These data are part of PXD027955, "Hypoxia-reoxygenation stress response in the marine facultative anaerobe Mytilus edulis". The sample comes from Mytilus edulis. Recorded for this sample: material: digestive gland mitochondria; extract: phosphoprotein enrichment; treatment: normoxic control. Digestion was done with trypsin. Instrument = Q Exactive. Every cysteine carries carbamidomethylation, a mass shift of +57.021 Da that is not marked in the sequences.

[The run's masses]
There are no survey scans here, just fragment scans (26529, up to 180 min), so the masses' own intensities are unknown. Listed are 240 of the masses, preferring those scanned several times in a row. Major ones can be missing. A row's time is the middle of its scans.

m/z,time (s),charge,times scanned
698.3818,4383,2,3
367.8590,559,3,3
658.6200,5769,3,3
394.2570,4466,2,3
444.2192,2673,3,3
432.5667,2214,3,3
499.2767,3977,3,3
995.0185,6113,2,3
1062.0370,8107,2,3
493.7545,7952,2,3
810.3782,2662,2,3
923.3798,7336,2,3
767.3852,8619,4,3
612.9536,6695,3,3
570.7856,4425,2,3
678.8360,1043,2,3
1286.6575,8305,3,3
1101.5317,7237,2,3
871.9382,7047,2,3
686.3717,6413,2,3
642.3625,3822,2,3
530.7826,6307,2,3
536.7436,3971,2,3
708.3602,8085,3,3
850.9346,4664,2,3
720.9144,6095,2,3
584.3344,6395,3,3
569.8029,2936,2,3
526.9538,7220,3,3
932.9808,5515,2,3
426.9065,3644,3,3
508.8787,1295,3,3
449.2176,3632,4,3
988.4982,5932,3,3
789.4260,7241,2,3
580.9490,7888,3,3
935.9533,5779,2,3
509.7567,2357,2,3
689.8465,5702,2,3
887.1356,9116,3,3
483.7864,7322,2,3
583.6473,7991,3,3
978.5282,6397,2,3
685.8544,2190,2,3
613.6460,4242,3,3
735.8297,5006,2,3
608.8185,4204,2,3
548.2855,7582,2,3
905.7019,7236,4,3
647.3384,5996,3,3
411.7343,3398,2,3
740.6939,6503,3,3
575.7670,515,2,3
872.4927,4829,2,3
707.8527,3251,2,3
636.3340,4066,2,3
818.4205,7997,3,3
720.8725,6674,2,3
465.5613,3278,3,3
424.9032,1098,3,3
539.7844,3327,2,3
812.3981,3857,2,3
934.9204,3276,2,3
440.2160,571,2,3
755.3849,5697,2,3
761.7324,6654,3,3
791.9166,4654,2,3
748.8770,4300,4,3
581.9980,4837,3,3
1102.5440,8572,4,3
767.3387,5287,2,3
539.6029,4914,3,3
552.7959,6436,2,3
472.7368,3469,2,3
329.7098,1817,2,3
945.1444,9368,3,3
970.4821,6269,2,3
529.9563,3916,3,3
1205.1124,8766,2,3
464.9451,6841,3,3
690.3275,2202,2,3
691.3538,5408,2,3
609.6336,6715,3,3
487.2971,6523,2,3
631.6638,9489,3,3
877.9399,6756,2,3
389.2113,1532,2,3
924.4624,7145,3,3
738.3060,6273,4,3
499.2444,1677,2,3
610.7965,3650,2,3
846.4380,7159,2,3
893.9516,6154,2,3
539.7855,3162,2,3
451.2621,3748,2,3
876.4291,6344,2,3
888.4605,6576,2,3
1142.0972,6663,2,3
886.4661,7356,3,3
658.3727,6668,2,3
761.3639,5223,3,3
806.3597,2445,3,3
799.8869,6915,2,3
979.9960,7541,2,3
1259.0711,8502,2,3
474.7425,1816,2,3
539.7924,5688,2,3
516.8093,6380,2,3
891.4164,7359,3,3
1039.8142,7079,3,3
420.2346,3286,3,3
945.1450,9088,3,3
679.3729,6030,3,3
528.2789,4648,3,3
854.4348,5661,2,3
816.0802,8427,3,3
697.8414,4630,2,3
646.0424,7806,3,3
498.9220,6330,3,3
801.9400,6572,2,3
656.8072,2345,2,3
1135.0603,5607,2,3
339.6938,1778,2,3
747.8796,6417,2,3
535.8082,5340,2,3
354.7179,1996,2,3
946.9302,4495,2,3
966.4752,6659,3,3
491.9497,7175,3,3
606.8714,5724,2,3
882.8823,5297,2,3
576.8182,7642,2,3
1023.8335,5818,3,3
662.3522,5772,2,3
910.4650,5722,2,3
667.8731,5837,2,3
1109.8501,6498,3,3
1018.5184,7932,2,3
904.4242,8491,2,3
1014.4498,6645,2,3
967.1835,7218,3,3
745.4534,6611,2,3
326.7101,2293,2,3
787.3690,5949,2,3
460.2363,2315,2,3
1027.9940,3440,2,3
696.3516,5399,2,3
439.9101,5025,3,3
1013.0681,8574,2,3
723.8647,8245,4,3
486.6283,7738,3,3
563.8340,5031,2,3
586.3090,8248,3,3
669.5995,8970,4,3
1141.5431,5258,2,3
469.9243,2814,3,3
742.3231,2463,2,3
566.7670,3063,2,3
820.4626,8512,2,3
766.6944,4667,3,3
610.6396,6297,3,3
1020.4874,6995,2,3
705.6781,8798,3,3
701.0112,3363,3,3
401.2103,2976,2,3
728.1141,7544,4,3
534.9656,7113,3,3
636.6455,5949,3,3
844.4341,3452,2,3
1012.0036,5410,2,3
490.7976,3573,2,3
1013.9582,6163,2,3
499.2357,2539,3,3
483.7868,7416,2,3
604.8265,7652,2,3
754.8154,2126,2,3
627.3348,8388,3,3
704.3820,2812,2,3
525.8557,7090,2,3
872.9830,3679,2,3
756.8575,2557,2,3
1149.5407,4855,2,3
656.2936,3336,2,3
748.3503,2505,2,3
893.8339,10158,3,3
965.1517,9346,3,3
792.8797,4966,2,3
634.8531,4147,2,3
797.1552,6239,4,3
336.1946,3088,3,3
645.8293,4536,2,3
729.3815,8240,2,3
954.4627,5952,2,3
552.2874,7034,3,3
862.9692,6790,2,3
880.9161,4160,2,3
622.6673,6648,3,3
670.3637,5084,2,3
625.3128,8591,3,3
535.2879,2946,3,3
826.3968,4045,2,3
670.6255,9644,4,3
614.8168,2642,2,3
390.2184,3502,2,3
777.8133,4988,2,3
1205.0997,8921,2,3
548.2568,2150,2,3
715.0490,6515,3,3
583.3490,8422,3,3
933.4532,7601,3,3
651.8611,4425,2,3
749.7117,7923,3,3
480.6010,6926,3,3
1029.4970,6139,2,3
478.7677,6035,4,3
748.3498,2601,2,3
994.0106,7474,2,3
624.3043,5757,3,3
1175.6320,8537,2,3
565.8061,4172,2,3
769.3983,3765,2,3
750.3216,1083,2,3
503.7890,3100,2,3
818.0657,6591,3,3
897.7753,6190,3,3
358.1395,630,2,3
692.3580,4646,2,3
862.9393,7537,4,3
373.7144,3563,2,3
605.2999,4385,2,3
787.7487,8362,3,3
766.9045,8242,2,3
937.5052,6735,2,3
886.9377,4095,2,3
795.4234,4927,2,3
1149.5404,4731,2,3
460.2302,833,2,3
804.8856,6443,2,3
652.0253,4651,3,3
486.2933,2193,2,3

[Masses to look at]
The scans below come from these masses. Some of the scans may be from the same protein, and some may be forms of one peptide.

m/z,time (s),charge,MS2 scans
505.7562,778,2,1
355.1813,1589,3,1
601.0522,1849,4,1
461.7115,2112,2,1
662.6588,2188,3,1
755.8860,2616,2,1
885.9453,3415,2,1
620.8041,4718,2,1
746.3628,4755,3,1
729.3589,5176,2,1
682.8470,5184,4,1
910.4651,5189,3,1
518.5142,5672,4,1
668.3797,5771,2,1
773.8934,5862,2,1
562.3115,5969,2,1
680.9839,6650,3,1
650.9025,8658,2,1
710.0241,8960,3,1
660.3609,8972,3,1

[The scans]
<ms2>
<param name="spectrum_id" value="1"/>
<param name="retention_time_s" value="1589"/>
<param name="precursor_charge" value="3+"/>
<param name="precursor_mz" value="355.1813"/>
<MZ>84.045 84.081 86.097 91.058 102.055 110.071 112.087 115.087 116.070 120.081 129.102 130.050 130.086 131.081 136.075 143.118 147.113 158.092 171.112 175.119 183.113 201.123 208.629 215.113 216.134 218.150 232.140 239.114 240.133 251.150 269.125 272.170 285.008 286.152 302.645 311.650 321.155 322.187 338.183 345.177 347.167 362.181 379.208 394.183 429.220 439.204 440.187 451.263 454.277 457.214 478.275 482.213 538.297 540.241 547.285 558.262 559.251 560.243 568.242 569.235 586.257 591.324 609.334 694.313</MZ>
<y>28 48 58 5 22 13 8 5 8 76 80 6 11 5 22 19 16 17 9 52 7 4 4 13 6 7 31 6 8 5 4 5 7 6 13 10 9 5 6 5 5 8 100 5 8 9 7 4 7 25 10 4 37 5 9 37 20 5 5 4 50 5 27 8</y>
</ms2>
Fragment ions: y1 +R (175.119) | y2 +G (232.140) | y3 +F (379.208) | y4 +V (478.275) | b2 +ER (286.152) | b4 +GN (457.214) | b5 +E (586.257) | y1-NH3 (158.092) | y2-NH3 (215.113) | y3-NH3 (362.181) | b2-NH3 (269.125) | b4-H2O (439.204) | b4-NH3 (440.187) | b5-H2O (568.242) | b5-NH3 (569.235) | a1 (102.055) | a4 (429.220) | a5 (558.262) | imm. E-H2O (84.045) | imm. R-NH3 (112.087) | imm. F (120.081)
Best match: ERGNEVFGR
How sure: near certain
Source protein: peptidylprolyl isomerase (MEDL_14787, A0A8S3QSY8)

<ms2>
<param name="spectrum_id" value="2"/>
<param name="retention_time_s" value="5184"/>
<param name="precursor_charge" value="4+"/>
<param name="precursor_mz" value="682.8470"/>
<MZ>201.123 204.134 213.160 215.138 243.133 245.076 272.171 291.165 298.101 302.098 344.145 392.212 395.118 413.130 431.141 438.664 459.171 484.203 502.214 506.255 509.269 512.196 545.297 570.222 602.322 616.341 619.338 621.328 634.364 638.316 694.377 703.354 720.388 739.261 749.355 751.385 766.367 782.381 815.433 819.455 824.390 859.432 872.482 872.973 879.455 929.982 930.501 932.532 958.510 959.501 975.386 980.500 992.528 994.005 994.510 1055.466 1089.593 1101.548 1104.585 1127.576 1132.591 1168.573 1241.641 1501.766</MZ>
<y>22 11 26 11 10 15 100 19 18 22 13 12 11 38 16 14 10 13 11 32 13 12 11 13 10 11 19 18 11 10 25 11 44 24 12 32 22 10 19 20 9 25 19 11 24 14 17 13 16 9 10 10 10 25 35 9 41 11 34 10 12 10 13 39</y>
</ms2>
Fragment ions: y2 +GK (204.134) | y3 +S (291.165) | y4 +T (392.212) | y5 +N (506.255) | y6 +I (619.338) | y7 +T (720.388) | y8 +V (819.455) | y9 +I (932.532) | y11 +GD (1104.585) | y12 +H (1241.641) | y12++ (621.328) | y14 +PY (1501.766) | y14++ (751.385) | y15++ +K (815.433) | y18++ +EDI (994.005) | b2 +VI (213.160) | y7-NH3 (703.354) | internal GED (302.098) | internal EDV (344.145) | internal EGED (431.141) | internal DVED (459.171) | y18++ isotope (994.510)
Best match: VIEGEDVEDIKPYHGDIVTINTSGK
How sure: near certain
Source protein: peptidylprolyl isomerase (MEDL_14787, A0A8S3QSY8)

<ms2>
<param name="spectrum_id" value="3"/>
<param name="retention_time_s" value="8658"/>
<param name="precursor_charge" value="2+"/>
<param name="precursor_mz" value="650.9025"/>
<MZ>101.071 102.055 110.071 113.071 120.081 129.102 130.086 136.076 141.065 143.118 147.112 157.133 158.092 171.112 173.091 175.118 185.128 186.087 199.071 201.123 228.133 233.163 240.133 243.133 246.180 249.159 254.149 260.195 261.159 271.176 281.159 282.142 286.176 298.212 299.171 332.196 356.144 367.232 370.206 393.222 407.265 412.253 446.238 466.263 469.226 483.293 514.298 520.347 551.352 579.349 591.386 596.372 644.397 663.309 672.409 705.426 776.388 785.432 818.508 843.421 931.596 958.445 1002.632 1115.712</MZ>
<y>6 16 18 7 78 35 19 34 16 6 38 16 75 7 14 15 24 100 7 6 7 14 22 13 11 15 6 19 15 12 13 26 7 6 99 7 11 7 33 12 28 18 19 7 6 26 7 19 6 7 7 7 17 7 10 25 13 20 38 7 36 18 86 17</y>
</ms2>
Fragment ions: y1 +K (147.112) | y2 +I (260.195) | y3 +F (407.265) | y4 +L (520.347) | y5 +A (591.386) | y6 +N (705.426) | y7 +L (818.508) | y8 +L (931.596) | y9 +A (1002.632) | y10 +I (1115.712) | b2 +NA (186.087) | b3 +I (299.171) | b4 +A (370.206) | b5 +L (483.293) | b6 +L (596.372) | y1-H2O (129.102) | y1-NH3 (130.086) | b3-H2O (281.159) | b3-NH3 (282.142) | b5-NH3 (466.263) | b6-NH3 (579.349) | a2 (158.092) | a3 (271.176) | internal AI-CO (157.133) | internal AI (185.128) | internal LN (228.133) | internal LF-CO (233.163) | internal LF (261.159) | internal IAL (298.212) | internal ALF (332.196) | internal ALLN (412.253) | internal NALF (446.238) | imm. F (120.081)
Best match: NAIALLNALFIK
How sure: near certain
Source protein: ELMO1 (MEDL_18396, A0A8S3R6S7)

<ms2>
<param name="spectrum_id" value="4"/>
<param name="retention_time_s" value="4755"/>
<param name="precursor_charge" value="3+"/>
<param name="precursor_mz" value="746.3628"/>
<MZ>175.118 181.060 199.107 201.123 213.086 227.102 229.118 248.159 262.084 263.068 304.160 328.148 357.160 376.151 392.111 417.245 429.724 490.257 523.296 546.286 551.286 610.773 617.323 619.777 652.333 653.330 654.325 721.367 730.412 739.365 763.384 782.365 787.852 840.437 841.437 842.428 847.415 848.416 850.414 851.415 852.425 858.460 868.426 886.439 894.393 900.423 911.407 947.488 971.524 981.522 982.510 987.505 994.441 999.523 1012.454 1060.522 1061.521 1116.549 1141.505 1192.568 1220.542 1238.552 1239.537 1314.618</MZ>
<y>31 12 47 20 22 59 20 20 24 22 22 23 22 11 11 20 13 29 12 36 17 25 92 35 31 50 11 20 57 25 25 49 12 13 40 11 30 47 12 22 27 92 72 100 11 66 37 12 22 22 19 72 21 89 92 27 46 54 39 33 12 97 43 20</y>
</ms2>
Fragment ions: y2 +TK (248.159) | y4 +NQ (490.257) | y5 +Y (653.330) | y6 +E (782.365) | y7 +E (911.407) | y8 +T (1012.454) | y9 +E (1141.505) | y10 +P (1238.552) | y10++ (619.777) | b6 (551.286) | b7 +T (652.333) | b8 +S (739.365) | b9 +F (886.439) | b10 +I (999.523) | y7-NH3 (894.393) | y8-H2O (994.441) | y10-H2O (1220.542) | y10-H2O++ (610.773) | b8-H2O (721.367) | b9-H2O (868.426) | b10-H2O (981.522) | a6 (523.296) | a10 (971.524) | internal PE-CO (199.107) | internal SL (201.123) | internal PE (227.102) | internal PET (328.148)
Best match: GVSLGHTSFIPETEEYNQTK
How sure: near certain
Source protein: YME1 (MEDL_1413, A0A8S3PPS5)

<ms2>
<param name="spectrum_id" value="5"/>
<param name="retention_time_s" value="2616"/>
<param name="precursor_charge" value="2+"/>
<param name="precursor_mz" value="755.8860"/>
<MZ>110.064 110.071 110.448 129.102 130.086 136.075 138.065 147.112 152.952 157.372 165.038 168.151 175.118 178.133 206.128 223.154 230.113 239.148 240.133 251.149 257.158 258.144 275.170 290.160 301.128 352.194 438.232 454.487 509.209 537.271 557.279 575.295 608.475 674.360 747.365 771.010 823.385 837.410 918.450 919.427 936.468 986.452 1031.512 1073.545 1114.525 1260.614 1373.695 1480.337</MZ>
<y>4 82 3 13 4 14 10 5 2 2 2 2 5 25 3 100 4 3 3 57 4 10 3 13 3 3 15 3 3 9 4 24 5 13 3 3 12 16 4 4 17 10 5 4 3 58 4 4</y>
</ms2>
Fragment ions: y1 +K (147.112) | y2 +Q (275.170) | y3 +Y (438.232) | y4 +H (575.295) | y5 +V (674.360) | y8 +LED (1031.512) | y10 +TQ (1260.614) | y11 +I (1373.695) | b2 +HI (251.149) | b3 +T (352.194) | b7 (837.410) | b8 +V (936.468) | b9 +H (1073.545) | b9++ (537.271) | y1-H2O (129.102) | y1-NH3 (130.086) | y2-H2O (257.158) | y2-NH3 (258.144) | y4-H2O (557.279) | a2 (223.154) | prec-NH3++ (747.365) | internal TQ (230.113) | internal HY (301.128) | imm. H (110.071) | imm. Y (136.075)
Best match: HITQLEDVHYQK
How sure: near certain
Source protein: PrlC (MEDL_1095, A0A8S3PS05)

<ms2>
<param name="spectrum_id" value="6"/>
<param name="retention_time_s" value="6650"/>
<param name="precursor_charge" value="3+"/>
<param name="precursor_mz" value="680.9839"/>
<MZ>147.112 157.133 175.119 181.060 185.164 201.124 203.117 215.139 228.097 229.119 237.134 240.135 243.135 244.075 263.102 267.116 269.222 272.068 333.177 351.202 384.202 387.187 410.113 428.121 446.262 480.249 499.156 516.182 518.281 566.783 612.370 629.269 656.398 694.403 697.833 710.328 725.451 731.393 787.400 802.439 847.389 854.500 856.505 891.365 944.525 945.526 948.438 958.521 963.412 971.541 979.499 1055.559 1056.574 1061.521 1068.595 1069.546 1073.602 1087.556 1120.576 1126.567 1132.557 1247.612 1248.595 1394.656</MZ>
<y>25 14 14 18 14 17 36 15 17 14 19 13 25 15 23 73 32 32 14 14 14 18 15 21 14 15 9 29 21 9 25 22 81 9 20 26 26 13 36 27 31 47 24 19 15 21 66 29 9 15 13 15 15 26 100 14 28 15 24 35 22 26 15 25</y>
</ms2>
Fragment ions: y1 +K (147.112) | y3 +GF (351.202) | y4 +E (480.249) | y6 +TE (710.328) | y7 +H (847.389) | y8 +T (948.438) | y9 +L (1061.521) | y10 +A (1132.557) | y10++ (566.783) | y12 +FD (1394.656) | y12++ (697.833) | b2-NH3 (272.068) | b5-H2O (516.182) | b6-H2O (629.269) | b8-H2O (891.365)
Best match: QCSSAIFDALTHTEEGFK
How sure: near certain
Source protein: PrlC (MEDL_1095, A0A8S3PS05)

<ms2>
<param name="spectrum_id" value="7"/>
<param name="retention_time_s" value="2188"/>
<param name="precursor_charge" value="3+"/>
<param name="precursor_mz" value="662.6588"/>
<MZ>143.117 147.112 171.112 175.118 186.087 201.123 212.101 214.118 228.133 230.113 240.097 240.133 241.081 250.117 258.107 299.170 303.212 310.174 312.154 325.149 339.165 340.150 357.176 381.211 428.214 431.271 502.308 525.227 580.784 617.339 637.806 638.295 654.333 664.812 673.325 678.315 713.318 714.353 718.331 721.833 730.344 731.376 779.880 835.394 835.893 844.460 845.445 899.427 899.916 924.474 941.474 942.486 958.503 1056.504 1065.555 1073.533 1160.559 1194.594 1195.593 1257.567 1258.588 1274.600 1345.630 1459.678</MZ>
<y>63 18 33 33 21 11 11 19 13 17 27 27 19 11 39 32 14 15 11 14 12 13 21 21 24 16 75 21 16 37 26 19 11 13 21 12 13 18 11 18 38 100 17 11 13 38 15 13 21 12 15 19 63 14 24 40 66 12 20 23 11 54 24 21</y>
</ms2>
Fragment ions: y1 +R (175.118) | y2 +K (303.212) | y3 +Q (431.271) | y4 +A (502.308) | y5 +D (617.339) | y6 +N (731.376) | y7 +L (844.460) | y8 +N (958.503) | y9 +D (1073.533) | y10 +S (1160.559) | y10++ (580.784) | y11 +N (1274.600) | y11++ (637.806) | y12 +A (1345.630) | y12++ (673.325) | y13 +N (1459.678) | y13++ (730.344) | y14++ +V (779.880) | b2 +AV (171.112) | b3 +Q (299.170) | b4 +E (428.214) | y6-NH3 (714.353) | y8-NH3 (941.474) | y9-NH3 (1056.504) | y11-NH3 (1257.567) | y12-NH3++ (664.812) | y13-NH3++ (721.833) | y15-H2O++ (835.394) | y15-NH3++ (835.893) | y16-H2O++ (899.427) | y16-NH3++ (899.916) | a2 (143.117) | internal NA (186.087) | internal VN (214.118) | internal VQ (228.133) | internal QE-CO (230.113) | internal QE-H2O (240.097) | internal QE (258.107) | internal VQE-H2O (339.165) | internal VQE (357.176)
Best match: AVQEVNANSDNLNDAQKR
How sure: near certain
Source protein: PrlC (MEDL_1095, A0A8S3PS05)
Probably mixed in: KEAAENSLVAYK, 2+, precursor 661.85. Ions: y1 (147.112) | y2 (310.174) | y3 (381.211) | b9 (942.486) | y10 (1065.555) | y11 (1194.594)

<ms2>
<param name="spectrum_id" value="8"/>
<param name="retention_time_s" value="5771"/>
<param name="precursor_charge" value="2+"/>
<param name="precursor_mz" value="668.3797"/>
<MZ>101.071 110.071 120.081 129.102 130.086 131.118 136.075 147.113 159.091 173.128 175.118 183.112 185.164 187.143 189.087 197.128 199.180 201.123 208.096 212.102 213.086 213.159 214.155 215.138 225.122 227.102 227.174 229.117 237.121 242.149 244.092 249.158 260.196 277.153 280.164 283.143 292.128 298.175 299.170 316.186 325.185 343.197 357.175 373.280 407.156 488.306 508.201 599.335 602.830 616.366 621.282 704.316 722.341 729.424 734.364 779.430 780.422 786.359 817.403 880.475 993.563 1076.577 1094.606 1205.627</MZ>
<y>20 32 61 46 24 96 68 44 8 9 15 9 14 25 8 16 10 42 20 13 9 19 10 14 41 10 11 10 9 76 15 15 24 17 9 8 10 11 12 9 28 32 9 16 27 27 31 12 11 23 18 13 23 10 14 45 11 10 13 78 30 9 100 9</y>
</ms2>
Fragment ions: y1 +K (147.113) | y2 +L (260.196) | y3 +I (373.280) | y4 +D (488.306) | y5 +Q (616.366) | y6 +Y (779.430) | y7 +T (880.475) | y8 +L (993.563) | y9 +T (1094.606) | b2 +LQ (242.149) | b3 +T (343.197) | y1-H2O (129.102) | y1-NH3 (130.086) | y5-NH3 (599.335) | y10-H2O++ (602.830) | b2-NH3 (225.122) | b3-H2O (325.185) | a2 (214.155) | internal TL-CO (187.143) | internal TL-H2O (197.128) | internal IL-CO (199.180) | internal DI-CO (201.123) | internal TL (215.138) | internal IL (227.174) | internal DI (229.117) | internal QD (244.092) | internal YQ (292.128) | internal TLT-H2O (298.175) | internal TLT (316.186) | internal QDI (357.175) | internal YQD (407.156) | internal TYQD (508.201) | imm. Q (101.071) | imm. Y (136.075)
Best match: LQTLTYQDILK
How sure: near certain
Source protein: ELMO1 (MEDL_18396, A0A8S3R6S7)

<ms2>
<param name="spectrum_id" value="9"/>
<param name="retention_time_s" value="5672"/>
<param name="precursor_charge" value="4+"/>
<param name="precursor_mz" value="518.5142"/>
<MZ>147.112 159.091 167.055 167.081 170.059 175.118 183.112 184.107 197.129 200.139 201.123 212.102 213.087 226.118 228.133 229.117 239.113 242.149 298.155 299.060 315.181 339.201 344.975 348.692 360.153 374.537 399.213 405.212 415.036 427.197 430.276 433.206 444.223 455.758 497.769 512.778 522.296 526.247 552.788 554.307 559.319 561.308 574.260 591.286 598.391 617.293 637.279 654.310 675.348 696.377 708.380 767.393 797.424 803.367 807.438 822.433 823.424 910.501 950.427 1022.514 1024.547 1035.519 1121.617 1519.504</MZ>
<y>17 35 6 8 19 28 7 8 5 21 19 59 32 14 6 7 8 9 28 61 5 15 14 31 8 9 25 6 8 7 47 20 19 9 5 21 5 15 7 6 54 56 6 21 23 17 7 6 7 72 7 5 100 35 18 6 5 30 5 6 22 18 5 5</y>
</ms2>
Fragment ions: y1 +R (175.118) | y4 +GVV (430.276) | y5 +E (559.319) | y6 +H (696.377) | y6++ (348.692) | y7 +T (797.424) | y7++ (399.213) | y8 +I (910.501) | y8++ (455.758) | y9 +N (1024.547) | y9++ (512.778) | y10 +P (1121.617) | y10++ (561.308) | y10+++ (374.537) | b2 +WK (315.181) | b3 +E (444.223) | b4 +F (591.286) | b6 +PD (803.367) | b7 +F (950.427) | y10-NH3++ (552.788) | b2-NH3 (298.155) | b3-NH3 (427.197) | b4-NH3 (574.260) | internal PN-CO (184.107) | internal NI-CO (200.139) | internal PN (212.102) | internal PD (213.087) | internal NI (228.133) | internal TH (239.113) | internal FPD (360.153) | internal KEF (405.212) | imm. W (159.091)
Best match: WKEFPDFPNITHEGVVR
How sure: near certain
Source protein: PrlC (MEDL_1095, A0A8S3PS05)

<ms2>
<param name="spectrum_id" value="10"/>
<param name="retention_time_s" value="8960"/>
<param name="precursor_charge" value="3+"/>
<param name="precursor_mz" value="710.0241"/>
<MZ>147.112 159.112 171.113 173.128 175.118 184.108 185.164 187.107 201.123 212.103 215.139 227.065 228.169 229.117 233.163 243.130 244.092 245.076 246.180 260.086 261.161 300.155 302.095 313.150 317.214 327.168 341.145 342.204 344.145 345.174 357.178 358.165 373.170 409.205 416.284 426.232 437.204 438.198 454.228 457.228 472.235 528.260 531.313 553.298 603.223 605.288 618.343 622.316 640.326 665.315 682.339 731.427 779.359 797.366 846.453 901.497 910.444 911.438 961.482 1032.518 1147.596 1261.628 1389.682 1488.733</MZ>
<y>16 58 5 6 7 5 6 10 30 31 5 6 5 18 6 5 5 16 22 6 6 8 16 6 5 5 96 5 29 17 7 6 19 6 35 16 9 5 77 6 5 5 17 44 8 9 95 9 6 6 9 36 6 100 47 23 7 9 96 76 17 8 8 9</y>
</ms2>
Fragment ions: y1 +K (147.112) | y2 +V (246.180) | y4 +GI (416.284) | y5 +D (531.313) | y6 +S (618.343) | y7 +I (731.427) | y8 +D (846.453) | y9 +D (961.482) | y10 +A (1032.518) | y13 +EDI (1389.682) | y14 +V (1488.733) | b2 +SV (187.107) | b6 (640.326) | y2-H2O (228.169) | y9-H2O++ (472.235) | b6-H2O (622.316) | a2 (159.112) | internal GI (171.113) | internal IS-CO (173.128) | internal PN-CO (184.108) | internal IS (201.123) | internal PN (212.103) | internal ED-H2O (227.065) | internal VE (229.117) | internal NE (244.092) | internal ED (245.076) | internal SDG (260.086) | internal DIA (300.155) | internal ADD (302.095) | internal PNE (341.145) | internal EIV (342.204) | internal VED (344.145) | internal NEI (357.178) | internal ISDG (373.170) | internal PNEI (454.228) | internal IVED (457.228) | internal PNEIV (553.298) | internal PNEIVE (682.339)
Best match: SVPNEIVEDIADDISDGIVK
How sure: near certain
Source protein: peptidylprolyl isomerase (MEDL_14787, A0A8S3QSY8)

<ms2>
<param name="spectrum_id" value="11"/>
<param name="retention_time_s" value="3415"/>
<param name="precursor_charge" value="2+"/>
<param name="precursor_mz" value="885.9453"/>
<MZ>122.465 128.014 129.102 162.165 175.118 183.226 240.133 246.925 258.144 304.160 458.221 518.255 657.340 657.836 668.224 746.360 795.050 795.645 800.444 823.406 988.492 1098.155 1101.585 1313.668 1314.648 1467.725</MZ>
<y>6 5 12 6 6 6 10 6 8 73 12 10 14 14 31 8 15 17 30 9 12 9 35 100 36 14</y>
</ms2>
Fragment ions: y1 +R (175.118) | y2 +E (304.160) | y4 +VD (518.255) | y6 +LD (746.360) | y8 +NK (988.492) | y9 +I (1101.585) | y11 +PD (1313.668) | y11++ (657.340) | b2 +KE (258.144) | b4 +EA (458.221) | b13 (1467.725) | b2-H2O (240.133) | y11++ isotope (657.836)
Best match: KEEAPDINKLDVDER
How sure: near certain
Source protein: peptidylprolyl isomerase (MEDL_14787, A0A8S3QSY8)

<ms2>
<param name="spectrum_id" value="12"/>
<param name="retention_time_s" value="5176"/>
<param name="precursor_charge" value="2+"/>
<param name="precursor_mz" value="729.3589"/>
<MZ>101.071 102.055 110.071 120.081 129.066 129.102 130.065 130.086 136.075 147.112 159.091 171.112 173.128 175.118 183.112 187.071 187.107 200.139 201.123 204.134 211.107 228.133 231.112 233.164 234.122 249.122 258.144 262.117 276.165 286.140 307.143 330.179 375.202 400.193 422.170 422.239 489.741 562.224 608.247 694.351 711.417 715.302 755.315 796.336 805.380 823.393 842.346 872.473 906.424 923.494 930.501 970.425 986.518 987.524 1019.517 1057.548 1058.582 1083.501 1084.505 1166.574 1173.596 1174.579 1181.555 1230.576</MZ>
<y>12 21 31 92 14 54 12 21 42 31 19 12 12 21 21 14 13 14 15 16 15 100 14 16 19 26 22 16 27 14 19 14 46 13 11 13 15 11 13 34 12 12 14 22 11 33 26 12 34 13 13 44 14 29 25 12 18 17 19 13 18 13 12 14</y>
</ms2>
Fragment ions: y1 +K (147.112) | y3 +FQ (422.239) | y6 +GTN (694.351) | y7 +E (823.393) | y8 +M[Oxidation] (970.425) | y9 +L (1083.501) | y10 +F (1230.576) | b2 +IN (228.133) | b3 +F (375.202) | y1-H2O (129.102) | y1-NH3 (130.086) | y2-NH3 (258.144) | y7-H2O (805.380) | y8-CH4SO (906.424) | y9-CH4SO (1019.517) | y10-CH4SO (1166.574) | b2-NH3 (211.107) | a2 (200.139) | imm. Q (101.071) | imm. E (102.055) | imm. F (120.081) | y9 isotope (1084.505)
Best match: INFLM[Oxidation]EGTNFQK
How sure: near certain
Source protein: ELMO1 (MEDL_18396, A0A8S3R6S7)

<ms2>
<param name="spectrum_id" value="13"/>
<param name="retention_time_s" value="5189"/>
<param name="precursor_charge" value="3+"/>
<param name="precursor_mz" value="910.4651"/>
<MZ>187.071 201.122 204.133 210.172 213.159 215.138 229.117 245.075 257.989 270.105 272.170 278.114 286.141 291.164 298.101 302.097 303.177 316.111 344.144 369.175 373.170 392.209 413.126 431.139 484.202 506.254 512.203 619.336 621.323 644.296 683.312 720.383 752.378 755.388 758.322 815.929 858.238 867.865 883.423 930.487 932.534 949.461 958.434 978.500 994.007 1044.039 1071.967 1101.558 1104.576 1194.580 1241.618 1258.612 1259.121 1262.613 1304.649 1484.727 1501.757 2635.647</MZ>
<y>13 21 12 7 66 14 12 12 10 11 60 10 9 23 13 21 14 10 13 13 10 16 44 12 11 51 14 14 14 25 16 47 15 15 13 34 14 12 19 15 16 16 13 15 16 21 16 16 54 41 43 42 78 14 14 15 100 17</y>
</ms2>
Fragment ions: y2 +GK (204.133) | y3 +S (291.164) | y4 +T (392.209) | y5 +N (506.254) | y6 +I (619.336) | y7 +T (720.383) | y9 +IV (932.534) | y11 +GD (1104.576) | y12++ +H (621.323) | y14 +PY (1501.757) | y18++ (994.007) | y23++ (1258.612) | b2 +VI (213.159) | y14-NH3 (1484.727) | internal EGE-H2O (298.101) | internal GED (302.097) | internal EGE (316.111) | internal EDV (344.144) | internal EGED (431.139) | internal PYHGDI (683.312) | y23++ isotope (1259.121)
Best match: VIEGEDVEDIKPYHGDIVTINTSGK with an M+1 precursor
How sure: near certain
Source protein: peptidylprolyl isomerase (MEDL_14787, A0A8S3QSY8)

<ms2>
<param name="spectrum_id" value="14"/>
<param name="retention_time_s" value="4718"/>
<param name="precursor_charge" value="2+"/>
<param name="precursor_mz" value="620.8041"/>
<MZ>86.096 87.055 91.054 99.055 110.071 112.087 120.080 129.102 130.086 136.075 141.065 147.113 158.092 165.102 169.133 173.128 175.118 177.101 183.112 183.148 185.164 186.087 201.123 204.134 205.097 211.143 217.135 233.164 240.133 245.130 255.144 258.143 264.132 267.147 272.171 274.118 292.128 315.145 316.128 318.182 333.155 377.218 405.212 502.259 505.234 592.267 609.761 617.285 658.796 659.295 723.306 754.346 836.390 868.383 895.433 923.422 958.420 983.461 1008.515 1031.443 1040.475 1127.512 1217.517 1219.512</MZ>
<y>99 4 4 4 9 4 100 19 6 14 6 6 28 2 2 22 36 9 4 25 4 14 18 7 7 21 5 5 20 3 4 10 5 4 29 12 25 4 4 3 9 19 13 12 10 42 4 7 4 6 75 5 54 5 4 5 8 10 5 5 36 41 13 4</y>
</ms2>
Fragment ions: y1 +R (175.118) | y4 +TND (505.234) | y5 +S (592.267) | y6 +M (723.306) | y7 +L (836.390) | y8 +F (983.461) | y9 +G (1040.475) | y10 +S (1127.512) | b2 +IS (201.123) | b3 +G (258.143) | b4 +F (405.212) | y1-NH3 (158.092) | b2-H2O (183.112) | b3-H2O (240.133) | a2 (173.128) | a4 (377.218) | internal GF-CO (177.101) | internal GF (205.097) | internal LM-CO (217.135) | internal LM (245.130) | internal SGF-H2O (274.118) | internal SGF (292.128) | internal GFL (318.182) | imm. L/I (86.096) | imm. N (87.055) | imm. R-NH3 (112.087) | imm. F (120.080)
Best match: ISGFLMSTNDR
How sure: near certain
Source protein: PrlC (MEDL_1095, A0A8S3PS05)

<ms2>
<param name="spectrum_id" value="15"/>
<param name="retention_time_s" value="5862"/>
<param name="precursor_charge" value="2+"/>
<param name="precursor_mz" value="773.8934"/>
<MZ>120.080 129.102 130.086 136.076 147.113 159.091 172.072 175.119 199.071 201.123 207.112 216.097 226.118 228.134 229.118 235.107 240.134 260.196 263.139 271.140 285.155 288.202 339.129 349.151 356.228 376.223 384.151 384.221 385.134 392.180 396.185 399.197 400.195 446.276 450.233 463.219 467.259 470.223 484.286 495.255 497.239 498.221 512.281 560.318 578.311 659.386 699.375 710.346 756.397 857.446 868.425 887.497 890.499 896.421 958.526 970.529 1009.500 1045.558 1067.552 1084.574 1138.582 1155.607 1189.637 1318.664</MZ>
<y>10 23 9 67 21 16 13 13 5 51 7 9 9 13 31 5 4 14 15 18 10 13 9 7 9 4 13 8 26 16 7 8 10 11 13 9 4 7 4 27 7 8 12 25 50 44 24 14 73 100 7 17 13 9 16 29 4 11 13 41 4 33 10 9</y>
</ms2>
Fragment ions: y1 +R (175.119) | y2 +L (288.202) | y6 (699.375) | y7 +G (756.397) | y8 +T (857.446) | y9 +L (970.529) | y10 +N (1084.574) | y11 +A (1155.607) | y11++ (578.311) | y12 +Y (1318.664) | b2 +DL (229.118) | b3 +Y (392.180) | b4 +A (463.219) | y10-NH3 (1067.552) | y11-NH3 (1138.582) | a2 (201.123) | internal YA-CO (207.112) | internal NL (228.134) | internal YA (235.107) | internal YAN (349.151) | imm. Y (136.076)
Best match: DLYANLTGPNAELR
How sure: near certain
Source protein: ELMO1 (MEDL_18396, A0A8S3R6S7)

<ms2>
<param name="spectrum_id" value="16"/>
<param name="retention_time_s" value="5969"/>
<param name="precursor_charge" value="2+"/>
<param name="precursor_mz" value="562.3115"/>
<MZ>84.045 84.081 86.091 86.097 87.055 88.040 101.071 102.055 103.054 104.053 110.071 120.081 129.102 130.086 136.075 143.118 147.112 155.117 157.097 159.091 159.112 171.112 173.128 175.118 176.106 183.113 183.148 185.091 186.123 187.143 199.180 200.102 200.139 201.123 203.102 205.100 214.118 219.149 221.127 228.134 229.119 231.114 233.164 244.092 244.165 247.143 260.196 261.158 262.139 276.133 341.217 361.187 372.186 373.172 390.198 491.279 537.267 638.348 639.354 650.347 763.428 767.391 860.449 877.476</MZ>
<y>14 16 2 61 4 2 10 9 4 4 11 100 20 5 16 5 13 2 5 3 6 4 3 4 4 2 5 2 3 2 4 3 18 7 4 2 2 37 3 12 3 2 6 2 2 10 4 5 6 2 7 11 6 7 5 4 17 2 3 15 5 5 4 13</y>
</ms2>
Fragment ions: y1 +K (147.112) | y2 +D (262.139) | y3 +Q (390.198) | y4 +F (537.267) | y5 +L (650.347) | y6 +I (763.428) | y7 +N (877.476) | b2 +FV (247.143) | b3 +N (361.187) | y1-H2O (129.102) | y1-NH3 (130.086) | y3-H2O (372.186) | y3-NH3 (373.172) | y7-NH3 (860.449) | a2 (219.149) | internal VN-CO (186.123) | internal NI-CO (200.139) | internal VN (214.118) | internal NI (228.134) | internal LF-CO (233.164) | internal QD (244.092) | internal LF (261.158) | internal FQ (276.133) | internal NIL (341.217) | imm. Q-NH3 (84.045) | imm. K-NH3 (84.081) | imm. L/I (86.097) | imm. N (87.055) | imm. D (88.040) | imm. Q (101.071) | imm. F (120.081)
Best match: FVNILFQDK
How sure: near certain
Source protein: YME1 (MEDL_1413, A0A8S3PPS5)

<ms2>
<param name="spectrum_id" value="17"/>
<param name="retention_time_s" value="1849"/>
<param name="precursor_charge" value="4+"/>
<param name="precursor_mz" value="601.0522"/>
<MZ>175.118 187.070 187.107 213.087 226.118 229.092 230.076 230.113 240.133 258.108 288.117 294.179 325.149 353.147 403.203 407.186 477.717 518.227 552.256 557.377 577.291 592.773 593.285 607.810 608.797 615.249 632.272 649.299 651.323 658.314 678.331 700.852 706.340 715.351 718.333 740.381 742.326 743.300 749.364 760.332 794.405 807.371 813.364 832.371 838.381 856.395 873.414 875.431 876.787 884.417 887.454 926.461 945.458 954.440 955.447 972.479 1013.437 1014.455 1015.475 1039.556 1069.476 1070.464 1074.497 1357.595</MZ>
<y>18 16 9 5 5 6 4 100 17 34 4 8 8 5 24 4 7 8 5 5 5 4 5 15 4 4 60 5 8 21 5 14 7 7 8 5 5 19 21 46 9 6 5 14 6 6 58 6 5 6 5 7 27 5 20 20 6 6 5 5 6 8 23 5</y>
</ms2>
Fragment ions: no assignments
Best match: unidentified

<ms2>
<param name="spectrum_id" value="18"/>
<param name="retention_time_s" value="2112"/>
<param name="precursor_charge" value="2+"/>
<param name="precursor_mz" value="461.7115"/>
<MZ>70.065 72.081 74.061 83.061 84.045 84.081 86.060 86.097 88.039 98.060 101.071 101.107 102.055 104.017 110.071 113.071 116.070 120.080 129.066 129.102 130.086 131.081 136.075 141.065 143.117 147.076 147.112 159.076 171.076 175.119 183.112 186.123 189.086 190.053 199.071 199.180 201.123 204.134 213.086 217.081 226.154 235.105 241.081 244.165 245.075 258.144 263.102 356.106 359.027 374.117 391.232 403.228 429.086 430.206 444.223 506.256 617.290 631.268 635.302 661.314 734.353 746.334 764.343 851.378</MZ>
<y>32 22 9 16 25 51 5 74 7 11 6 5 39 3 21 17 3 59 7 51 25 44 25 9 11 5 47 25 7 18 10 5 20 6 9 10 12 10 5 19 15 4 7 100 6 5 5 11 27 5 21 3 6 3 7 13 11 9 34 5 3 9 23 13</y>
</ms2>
Fragment ions: y1 +K (147.112) | y2 +P (244.165) | y3 +F (391.232) | y4 +D (506.256) | y5 +E (635.302) | y6 +E (764.343) | y7 +S (851.378) | b2 +AS (159.076) | y1-H2O (129.102) | y1-NH3 (130.086) | y2-H2O (226.154) | y5-H2O (617.290) | y6-H2O (746.334) | b2-H2O (141.065) | a2 (131.081) | internal SE-CO (189.086) | internal SE-H2O (199.071) | internal SE (217.081) | internal DF-CO (235.105) | internal ED (245.075) | internal DF (263.102) | internal EED-H2O (356.106) | internal EED (374.117) | imm. P (70.065) | imm. E-H2O (84.045) | imm. K-NH3 (84.081) | imm. D (88.039) | imm. K (101.107) | imm. E (102.055) | imm. F (120.080)
Best match: ASEEDFPK
How sure: near certain
Source protein: ELMO1 (MEDL_18396, A0A8S3R6S7)

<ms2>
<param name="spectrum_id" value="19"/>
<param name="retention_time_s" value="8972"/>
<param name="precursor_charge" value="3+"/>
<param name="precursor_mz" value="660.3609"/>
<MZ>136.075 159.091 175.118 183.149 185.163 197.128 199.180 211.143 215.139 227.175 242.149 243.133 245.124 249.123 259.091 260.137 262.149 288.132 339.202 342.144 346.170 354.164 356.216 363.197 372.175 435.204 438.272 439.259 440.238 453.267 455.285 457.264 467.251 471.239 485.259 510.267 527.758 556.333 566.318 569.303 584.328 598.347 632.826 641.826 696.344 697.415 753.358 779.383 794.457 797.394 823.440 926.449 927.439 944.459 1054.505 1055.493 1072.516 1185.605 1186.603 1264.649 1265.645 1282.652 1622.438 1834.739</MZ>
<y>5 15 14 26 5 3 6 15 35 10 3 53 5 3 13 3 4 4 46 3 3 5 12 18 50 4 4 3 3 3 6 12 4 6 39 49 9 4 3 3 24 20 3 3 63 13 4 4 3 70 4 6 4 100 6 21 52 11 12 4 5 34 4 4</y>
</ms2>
Fragment ions: y1 +R (175.118) | y2 +S (262.149) | y3 +T (363.197) | y4 +F (510.267) | y5 +W (696.344) | y6 +T (797.394) | y7 +F (944.459) | y8 +Q (1072.516) | y9 +L (1185.605) | y10 +P (1282.652) | y10++ (641.826) | b2 +IE (243.133) | b3 +E (372.175) | b4 +I (485.259) | b5 +L (598.347) | b6 +V (697.415) | b7 +P (794.457) | y2-NH3 (245.124) | y3-NH3 (346.170) | y6-H2O (779.383) | y7-H2O (926.449) | y7-NH3 (927.439) | y8-H2O (1054.505) | y8-NH3 (1055.493) | y8-H2O++ (527.758) | y10-H2O (1264.649) | y10-H2O++ (632.826) | b3-H2O (354.164) | b4-H2O (467.251) | a2 (215.139) | a4 (457.264) | internal PL-CO (183.149) | internal VP (197.128) | internal IL-CO (199.180) | internal PL (211.143) | internal IL (227.175) | internal LQ (242.149) | internal FT (249.123) | internal EE (259.091) | internal TW-CO (260.137) | internal TW (288.132) | internal PLQ (339.202) | internal EIL (356.216) | internal FTW (435.204) | internal VPLQ (438.272) | internal EILV (455.285) | imm. W (159.091) | y9 isotope (1186.603) | y10-H2O isotope (1265.645)
Best match: IEEILVPLQFTWFTSR
How sure: near certain
Source protein: PrlC (MEDL_1095, A0A8S3PS05)

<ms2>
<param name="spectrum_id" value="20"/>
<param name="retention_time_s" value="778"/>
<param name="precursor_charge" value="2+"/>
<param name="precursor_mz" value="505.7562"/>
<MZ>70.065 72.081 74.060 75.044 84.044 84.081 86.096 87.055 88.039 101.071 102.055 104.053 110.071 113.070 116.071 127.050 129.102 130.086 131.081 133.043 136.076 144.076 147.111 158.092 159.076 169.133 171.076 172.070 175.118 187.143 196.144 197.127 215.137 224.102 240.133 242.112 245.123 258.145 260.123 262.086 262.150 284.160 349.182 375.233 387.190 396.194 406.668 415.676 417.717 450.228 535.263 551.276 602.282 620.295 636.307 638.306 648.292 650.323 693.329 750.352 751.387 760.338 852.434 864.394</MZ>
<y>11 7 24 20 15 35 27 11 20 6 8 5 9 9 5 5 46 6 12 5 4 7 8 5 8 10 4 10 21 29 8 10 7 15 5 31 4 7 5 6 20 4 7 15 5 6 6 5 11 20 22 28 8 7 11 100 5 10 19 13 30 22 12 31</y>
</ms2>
Fragment ions: y1 +R (175.118) | y2 +S (262.150) | y3 +S (349.182) | y4 +T (450.228) | y5 +T (551.276) | y6 +S (638.306) | y7 +L (751.387) | y8 +T (852.434) | b2 +AS (159.076) | b3 +T (260.123) | y1-NH3 (158.092) | y2-NH3 (245.123) | y6-H2O (620.295) | y8-H2O++ (417.717) | b3-H2O (242.112) | a2 (131.081) | imm. T (74.060) | imm. L/I (86.096)
Best match: ASTLSTTSSR
How sure: very likely
Source protein: ELMO1 (MEDL_18396, A0A8S3R6S7)

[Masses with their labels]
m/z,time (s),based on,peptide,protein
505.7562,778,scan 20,ASTLSTTSSR,ELMO1 (A0A8S3R6S7)
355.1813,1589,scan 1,ERGNEVFGR,peptidylprolyl isomerase (A0A8S3QSY8)
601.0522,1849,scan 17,unassigned,-
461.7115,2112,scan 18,ASEEDFPK,ELMO1 (A0A8S3R6S7)
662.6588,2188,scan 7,AVQEVNANSDNLNDAQKR,PrlC (A0A8S3PS05)
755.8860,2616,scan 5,HITQLEDVHYQK,PrlC (A0A8S3PS05)
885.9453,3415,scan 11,KEEAPDINKLDVDER,peptidylprolyl isomerase (A0A8S3QSY8)
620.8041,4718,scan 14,ISGFLMSTNDR,PrlC (A0A8S3PS05)
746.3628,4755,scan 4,GVSLGHTSFIPETEEYNQTK,YME1 (A0A8S3PPS5)
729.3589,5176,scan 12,INFLM[Oxidation]EGTNFQK,ELMO1 (A0A8S3R6S7)
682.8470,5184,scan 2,VIEGEDVEDIKPYHGDIVTINTSGK,peptidylprolyl isomerase (A0A8S3QSY8)
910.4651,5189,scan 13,VIEGEDVEDIKPYHGDIVTINTSGK with an M+1 precursor,peptidylprolyl isomerase (A0A8S3QSY8)
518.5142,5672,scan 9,WKEFPDFPNITHEGVVR,PrlC (A0A8S3PS05)
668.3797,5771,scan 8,LQTLTYQDILK,ELMO1 (A0A8S3R6S7)
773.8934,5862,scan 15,DLYANLTGPNAELR,ELMO1 (A0A8S3R6S7)
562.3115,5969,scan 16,FVNILFQDK,YME1 (A0A8S3PPS5)
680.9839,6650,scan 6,QCSSAIFDALTHTEEGFK,PrlC (A0A8S3PS05)
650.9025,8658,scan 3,NAIALLNALFIK,ELMO1 (A0A8S3R6S7)
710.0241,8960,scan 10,SVPNEIVEDIADDISDGIVK,peptidylprolyl isomerase (A0A8S3QSY8)
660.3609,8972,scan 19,IEEILVPLQFTWFTSR,PrlC (A0A8S3PS05)

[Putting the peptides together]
- Scans 1, 2, 10, 11 and 13: 4 peptides of peptidylprolyl isomerase (MEDL_14787, A0A8S3QSY8). These scans cover residues 115-134, 252-276, 349-363 and 372-380 of its 559 residues.
- Scans 3, 8, 12, 15, 18 and 20: 6 peptides of ELMO1 (MEDL_18396, A0A8S3R6S7). These scans cover residues 19-28, 115-128, 265-276, 450-457, 484-494 and 533-544 of its 705 residues.
- Scans 4 and 16: 2 peptides of YME1 (MEDL_1413, A0A8S3PPS5). These scans cover residues 177-185 and 577-596 of its 739 residues.
- Scans 5, 6, 7, 9, 14 and 19: 6 peptides of PrlC (MEDL_1095, A0A8S3PS05). These scans cover residues 68-84, 100-111, 120-153, 179-196 and 207-217 of its 415 residues.